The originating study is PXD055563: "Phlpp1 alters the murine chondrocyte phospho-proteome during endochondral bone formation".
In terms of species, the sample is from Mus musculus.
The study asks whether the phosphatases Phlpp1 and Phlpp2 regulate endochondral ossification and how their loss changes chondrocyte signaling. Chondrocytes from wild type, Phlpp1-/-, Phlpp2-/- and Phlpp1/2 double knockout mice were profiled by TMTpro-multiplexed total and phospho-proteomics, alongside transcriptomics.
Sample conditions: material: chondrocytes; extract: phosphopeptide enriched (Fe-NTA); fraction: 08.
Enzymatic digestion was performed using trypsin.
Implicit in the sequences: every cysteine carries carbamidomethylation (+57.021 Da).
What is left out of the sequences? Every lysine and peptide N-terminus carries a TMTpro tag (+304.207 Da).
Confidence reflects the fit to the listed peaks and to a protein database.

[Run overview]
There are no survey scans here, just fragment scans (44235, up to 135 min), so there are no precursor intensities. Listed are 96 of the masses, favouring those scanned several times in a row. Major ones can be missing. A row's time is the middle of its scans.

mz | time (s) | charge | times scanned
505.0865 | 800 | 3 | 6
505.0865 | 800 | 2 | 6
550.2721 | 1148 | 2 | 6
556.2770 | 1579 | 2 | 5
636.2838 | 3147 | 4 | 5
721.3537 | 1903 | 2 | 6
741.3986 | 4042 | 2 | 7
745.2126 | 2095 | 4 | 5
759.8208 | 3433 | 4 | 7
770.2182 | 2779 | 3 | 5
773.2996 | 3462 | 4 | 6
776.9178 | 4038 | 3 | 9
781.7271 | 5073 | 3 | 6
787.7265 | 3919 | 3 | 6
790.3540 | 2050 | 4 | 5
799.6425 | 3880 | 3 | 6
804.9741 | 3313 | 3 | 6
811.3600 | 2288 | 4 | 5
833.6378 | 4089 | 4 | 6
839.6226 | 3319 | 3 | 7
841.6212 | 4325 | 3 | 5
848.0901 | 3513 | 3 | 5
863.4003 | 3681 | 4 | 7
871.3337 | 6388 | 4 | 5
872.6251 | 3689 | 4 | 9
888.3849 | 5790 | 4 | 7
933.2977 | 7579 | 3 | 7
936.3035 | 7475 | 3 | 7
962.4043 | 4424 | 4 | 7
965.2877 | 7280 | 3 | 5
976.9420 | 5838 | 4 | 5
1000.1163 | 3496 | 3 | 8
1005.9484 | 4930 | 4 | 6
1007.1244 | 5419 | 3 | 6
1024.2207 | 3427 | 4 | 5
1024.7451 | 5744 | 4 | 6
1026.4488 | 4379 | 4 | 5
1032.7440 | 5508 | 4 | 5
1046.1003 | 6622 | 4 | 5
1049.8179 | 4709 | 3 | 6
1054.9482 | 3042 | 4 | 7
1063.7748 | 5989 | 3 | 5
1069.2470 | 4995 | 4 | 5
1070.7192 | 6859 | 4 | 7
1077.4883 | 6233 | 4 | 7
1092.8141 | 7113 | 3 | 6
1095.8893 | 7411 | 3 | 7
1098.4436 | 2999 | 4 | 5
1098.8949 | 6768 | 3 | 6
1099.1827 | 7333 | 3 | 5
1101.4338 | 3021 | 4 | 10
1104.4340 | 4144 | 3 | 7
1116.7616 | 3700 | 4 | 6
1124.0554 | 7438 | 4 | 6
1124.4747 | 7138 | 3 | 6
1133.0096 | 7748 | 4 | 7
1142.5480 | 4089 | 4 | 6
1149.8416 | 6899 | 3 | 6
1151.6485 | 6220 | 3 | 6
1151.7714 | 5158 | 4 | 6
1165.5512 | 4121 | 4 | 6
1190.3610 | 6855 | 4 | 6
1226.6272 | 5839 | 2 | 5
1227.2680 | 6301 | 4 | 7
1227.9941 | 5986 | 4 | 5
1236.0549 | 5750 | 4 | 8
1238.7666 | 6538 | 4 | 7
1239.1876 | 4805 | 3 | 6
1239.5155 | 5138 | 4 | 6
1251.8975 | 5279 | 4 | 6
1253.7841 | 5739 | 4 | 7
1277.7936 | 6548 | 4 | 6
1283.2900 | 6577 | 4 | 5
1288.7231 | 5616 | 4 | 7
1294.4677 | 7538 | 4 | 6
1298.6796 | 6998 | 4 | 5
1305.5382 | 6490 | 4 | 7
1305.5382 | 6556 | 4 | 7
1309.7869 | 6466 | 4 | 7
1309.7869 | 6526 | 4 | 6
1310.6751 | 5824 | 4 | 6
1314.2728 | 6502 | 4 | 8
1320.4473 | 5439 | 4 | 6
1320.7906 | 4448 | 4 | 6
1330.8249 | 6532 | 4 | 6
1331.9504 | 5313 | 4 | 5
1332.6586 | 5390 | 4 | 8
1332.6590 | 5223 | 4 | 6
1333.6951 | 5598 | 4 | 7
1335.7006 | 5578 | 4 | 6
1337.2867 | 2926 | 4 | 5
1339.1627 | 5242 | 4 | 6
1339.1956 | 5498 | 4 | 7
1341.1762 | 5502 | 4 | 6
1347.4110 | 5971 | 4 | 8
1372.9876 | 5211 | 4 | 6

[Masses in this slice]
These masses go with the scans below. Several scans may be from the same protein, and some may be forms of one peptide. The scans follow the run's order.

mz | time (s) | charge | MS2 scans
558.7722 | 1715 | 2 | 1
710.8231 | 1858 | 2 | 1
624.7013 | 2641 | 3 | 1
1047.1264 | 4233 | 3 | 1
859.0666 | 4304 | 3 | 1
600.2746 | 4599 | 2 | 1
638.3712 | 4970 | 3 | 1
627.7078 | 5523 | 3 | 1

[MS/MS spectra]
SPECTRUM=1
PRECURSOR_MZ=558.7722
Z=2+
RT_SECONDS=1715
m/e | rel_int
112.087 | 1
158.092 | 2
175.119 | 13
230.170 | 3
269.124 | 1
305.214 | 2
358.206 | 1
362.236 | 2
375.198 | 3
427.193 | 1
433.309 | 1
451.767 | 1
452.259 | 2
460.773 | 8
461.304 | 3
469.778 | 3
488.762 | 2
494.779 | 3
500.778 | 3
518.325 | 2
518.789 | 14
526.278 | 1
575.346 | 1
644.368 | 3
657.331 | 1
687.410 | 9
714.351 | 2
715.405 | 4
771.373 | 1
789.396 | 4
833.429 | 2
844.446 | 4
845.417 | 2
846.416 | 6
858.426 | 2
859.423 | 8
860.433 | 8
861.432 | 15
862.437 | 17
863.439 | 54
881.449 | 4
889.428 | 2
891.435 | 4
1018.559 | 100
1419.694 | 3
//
First choice: GVGGS(+79.97)AER [0.90]
Marked peaks:
112.087  imm. R-17
158.092  y1-17
175.119  y1
305.214  whole tag
362.236  b1
375.198  y3
433.309  a2
461.304  b2
518.325  b3
575.346  b4
644.368  b5-98
657.331  y7-98
715.405  b6-98
844.446  b7-98

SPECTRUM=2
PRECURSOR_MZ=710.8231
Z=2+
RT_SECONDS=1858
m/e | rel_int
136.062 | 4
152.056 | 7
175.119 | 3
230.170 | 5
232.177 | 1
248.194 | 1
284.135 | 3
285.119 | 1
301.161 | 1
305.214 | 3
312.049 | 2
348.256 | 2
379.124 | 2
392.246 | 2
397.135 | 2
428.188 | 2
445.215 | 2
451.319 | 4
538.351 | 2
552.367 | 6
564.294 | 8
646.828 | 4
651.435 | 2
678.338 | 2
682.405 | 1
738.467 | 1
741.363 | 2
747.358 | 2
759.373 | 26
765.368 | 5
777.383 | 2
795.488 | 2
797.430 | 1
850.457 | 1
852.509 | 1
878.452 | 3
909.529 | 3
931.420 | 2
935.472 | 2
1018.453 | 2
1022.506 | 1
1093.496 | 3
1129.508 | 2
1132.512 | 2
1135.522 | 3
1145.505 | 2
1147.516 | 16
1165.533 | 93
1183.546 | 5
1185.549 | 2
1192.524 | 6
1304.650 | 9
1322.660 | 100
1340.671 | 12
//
First choice: SGDGGSLGSGS(+79.97)R [0.95]
Marked peaks:
175.119  y1
301.161  y3-98
305.214  whole tag
392.246  b1
445.215  y5-98
564.294  b3
678.338  b5
747.358  b6-18
759.373  y9-98
765.368  b6
850.457  a7
878.452  b7
931.420  y11-98
935.472  b8
1022.506  b9

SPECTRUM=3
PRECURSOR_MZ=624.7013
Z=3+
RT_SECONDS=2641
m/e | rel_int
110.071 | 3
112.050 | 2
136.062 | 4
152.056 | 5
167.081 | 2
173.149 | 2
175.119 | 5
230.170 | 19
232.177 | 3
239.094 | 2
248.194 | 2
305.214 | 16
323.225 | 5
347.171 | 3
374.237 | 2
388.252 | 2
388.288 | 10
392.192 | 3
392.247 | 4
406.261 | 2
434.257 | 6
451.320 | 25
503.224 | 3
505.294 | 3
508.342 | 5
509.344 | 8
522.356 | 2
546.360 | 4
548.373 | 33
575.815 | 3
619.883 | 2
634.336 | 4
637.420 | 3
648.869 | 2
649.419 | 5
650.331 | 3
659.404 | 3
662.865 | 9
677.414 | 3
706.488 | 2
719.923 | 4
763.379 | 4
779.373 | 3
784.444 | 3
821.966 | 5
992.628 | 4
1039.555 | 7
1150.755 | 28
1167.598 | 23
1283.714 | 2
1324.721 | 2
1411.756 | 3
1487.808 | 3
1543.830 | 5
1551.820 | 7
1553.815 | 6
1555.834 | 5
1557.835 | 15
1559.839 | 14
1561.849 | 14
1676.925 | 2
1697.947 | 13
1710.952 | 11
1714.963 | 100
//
First choice: EAEEKEPK [0.99]
Marked peaks:
305.214  whole tag
406.261  a1
434.257  b1
451.320  y1
505.294  b2
546.360  y4-18^2
548.373  y2
619.883  y5^2
634.336  b3
659.404  y3-18
662.865  b6^2
677.414  y3
719.923  y7^2
763.379  b4
1324.721  b6

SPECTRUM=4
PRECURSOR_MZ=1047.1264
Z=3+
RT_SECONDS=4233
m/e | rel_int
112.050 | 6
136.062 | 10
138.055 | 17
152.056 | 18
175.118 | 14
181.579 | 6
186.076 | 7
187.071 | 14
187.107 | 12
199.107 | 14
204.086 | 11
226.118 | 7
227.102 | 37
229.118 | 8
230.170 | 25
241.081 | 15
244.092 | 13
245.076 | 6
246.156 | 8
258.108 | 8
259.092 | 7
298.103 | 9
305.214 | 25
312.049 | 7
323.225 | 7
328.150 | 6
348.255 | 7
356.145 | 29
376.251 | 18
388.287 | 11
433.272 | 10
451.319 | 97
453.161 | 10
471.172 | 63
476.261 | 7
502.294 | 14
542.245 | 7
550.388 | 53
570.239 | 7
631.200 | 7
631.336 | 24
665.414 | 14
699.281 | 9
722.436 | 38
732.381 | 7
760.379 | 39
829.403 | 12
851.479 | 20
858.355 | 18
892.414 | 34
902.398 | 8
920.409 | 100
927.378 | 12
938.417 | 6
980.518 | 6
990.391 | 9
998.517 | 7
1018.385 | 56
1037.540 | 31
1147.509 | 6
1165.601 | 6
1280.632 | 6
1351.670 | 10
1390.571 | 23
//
First choice: AGS(+79.97)EECPEEDVEAADQGEEGDVK picked at isotope +1 [0.99]
Marked peaks:
187.071  int AD
199.107  int PE-28
227.102  int PE
229.118  int VE
241.081  int EE-18
244.092  int DQ
245.076  int ED
258.108  int AAD
259.092  int EE
305.214  whole tag
348.255  a1
356.145  int PEE
376.251  b1
433.272  b2
451.319  y1
471.172  int PEED
502.294  b3-98
550.388  y2
570.239  int PEEDV
631.336  b4-98
665.414  y3
699.281  int PEEDVE
722.436  y4
760.379  b5-98
851.479  y5
858.355  b5
920.409  b6-98
980.518  y6
990.391  a6
1018.385  b6
1037.540  y7
1165.601  y8
1280.632  y9
1351.670  y10
1390.571  b10-98

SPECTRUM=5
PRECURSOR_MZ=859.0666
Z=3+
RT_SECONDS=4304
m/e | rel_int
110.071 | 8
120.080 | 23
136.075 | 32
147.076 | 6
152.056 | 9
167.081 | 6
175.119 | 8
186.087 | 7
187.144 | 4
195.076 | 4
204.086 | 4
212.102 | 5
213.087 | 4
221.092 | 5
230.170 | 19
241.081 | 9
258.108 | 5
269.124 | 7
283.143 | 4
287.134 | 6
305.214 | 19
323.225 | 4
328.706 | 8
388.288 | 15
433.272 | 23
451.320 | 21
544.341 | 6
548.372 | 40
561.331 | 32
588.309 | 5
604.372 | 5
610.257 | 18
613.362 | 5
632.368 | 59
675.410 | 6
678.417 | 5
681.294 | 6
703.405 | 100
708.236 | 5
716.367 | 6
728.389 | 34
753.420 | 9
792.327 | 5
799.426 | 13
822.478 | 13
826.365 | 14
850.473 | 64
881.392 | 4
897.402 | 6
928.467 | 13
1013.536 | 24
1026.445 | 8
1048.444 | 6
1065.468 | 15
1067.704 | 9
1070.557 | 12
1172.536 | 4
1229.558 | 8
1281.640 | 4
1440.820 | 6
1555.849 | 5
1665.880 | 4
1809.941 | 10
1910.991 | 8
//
First choice: QQAAFYGQTLGQAQAHS(+79.97)QEQ [0.99]
Marked peaks:
110.071  imm. H
120.080  imm. F
136.075  imm. Y
147.076  y1
186.087  int GQ
221.092  int YG
258.108  y2-18
269.124  int GQT-18
287.134  int GQT
305.214  whole tag
433.272  b1
561.331  b2
604.372  a3
610.257  y5-98
632.368  b3
675.410  a4
681.294  y6-98
703.405  b4
708.236  y5
822.478  a5
850.473  b5
1013.536  b6
1065.468  y10-98
1070.557  b7

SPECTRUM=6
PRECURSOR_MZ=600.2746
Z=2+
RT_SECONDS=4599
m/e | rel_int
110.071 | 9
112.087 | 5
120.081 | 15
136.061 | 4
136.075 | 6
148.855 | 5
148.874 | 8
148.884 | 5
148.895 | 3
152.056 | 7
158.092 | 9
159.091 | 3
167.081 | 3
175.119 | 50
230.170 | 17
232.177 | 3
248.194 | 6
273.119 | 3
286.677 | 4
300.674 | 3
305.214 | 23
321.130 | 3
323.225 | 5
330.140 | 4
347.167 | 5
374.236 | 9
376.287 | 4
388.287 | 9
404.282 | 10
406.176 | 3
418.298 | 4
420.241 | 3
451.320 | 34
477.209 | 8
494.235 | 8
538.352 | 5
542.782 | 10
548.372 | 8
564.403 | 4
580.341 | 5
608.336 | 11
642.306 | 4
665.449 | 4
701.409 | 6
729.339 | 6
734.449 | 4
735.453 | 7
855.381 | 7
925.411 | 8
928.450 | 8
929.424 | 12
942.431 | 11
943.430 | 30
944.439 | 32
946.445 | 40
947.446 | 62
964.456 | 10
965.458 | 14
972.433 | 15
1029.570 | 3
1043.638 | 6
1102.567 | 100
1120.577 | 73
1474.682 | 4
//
First choice: S(+79.97)SFFGDR [0.75]; or SS(+79.97)FFGDR [0.15]
Marked peaks (first sequence):
112.087  imm. R-17
120.081  imm. F
158.092  y1-17
175.119  y1
273.119  y2-17
305.214  whole tag
330.140  y3-17
347.167  y3
477.209  y4-17
494.235  y4
608.336  b3-98

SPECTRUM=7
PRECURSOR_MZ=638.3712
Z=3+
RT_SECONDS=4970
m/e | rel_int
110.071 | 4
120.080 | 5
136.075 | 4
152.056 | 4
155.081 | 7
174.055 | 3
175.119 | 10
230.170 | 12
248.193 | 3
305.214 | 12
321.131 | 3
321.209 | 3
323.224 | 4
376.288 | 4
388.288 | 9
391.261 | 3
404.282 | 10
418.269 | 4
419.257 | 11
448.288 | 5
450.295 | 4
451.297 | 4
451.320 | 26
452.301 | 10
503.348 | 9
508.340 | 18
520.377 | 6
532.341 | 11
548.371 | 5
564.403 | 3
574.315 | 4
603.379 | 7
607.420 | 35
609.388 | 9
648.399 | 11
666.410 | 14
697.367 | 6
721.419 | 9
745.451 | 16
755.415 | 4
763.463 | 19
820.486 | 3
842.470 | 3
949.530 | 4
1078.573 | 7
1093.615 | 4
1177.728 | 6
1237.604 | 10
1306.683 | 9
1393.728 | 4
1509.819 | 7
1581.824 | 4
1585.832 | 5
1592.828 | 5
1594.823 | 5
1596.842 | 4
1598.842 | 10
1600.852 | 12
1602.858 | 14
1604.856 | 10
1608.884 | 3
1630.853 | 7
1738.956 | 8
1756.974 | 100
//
First choice: VVW(+31.99)VEEIDKR [0.45]; or VVW(+31.99)VEELDKR [0.45]
Marked peaks (first sequence):
175.119  y1
305.214  whole tag
376.288  a1
404.282  b1
418.269  y4^2
503.348  b2
607.420  y2
697.367  y8-17^2
721.419  b3
755.415  y9^2
820.486  b4
949.530  b5
1078.573  b6
1093.615  y6
1306.683  b8
1393.728  y8-17
1509.819  y9

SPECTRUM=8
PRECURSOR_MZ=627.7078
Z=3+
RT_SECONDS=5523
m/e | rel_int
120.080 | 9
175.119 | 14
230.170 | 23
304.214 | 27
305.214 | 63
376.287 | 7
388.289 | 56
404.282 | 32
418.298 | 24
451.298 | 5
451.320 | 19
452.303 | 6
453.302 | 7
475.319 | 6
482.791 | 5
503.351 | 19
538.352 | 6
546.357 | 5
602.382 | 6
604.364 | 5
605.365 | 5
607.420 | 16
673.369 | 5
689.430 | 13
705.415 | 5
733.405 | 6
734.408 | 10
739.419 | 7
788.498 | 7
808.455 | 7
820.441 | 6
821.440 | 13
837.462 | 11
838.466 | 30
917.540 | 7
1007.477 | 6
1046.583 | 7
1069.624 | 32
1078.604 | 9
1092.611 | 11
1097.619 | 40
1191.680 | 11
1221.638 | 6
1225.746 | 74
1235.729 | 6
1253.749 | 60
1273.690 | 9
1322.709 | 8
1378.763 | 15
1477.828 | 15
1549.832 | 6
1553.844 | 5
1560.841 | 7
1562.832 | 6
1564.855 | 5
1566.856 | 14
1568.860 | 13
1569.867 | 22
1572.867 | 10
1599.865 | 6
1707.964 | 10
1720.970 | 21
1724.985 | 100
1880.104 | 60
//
First choice: VVWVEEIDKR [0.80]; or VVWVEELDKR [0.15]
Marked peaks (first sequence):
175.119  y1
304.214  y2^2
305.214  whole tag
376.287  a1
404.282  b1
482.791  y5^2
503.351  b2
607.420  y2
689.430  b3
705.415  y3-17
739.419  y9^2
788.498  b4
917.540  b5
1046.583  b6
1378.763  y8
1477.828  y9

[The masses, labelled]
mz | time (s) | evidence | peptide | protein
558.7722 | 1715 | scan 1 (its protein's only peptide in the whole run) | GVGGS(+79.97)AER | Lrfn4 (rests on one peptide)
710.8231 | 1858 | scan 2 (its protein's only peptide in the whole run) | SGDGGSLGSGS(+79.97)R | Cdv3 (rests on one peptide)
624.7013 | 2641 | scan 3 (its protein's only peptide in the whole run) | EAEEKEPK | Glg1 (rests on one peptide)
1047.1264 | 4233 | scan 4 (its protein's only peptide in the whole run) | AGS(+79.97)EECPEEDVEAADQGEEGDVK picked at isotope +1 | Kdm4a (rests on one peptide)
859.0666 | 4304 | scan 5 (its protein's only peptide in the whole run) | QQAAFYGQTLGQAQAHS(+79.97)QEQ | Fubp3 (rests on one peptide)
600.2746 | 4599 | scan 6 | S(+79.97)SFFGDR (site uncertain) | Ddx3x
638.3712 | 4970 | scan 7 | VVW(+31.99)VEEIDKR (I or L uncertain) | Ddx3x (or a close relative)
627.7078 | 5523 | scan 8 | VVWVEEIDKR (I or L uncertain) | Ddx3x (or a close relative)

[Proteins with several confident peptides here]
- Scans 6, 7 and 8: 2 peptides of ATP-dependent RNA helicase DDX3X (Ddx3x, Q62167). These scans cover residues 82-88 and 419-428 of its 662 residues. 1 of the peptides could also come from a close relative.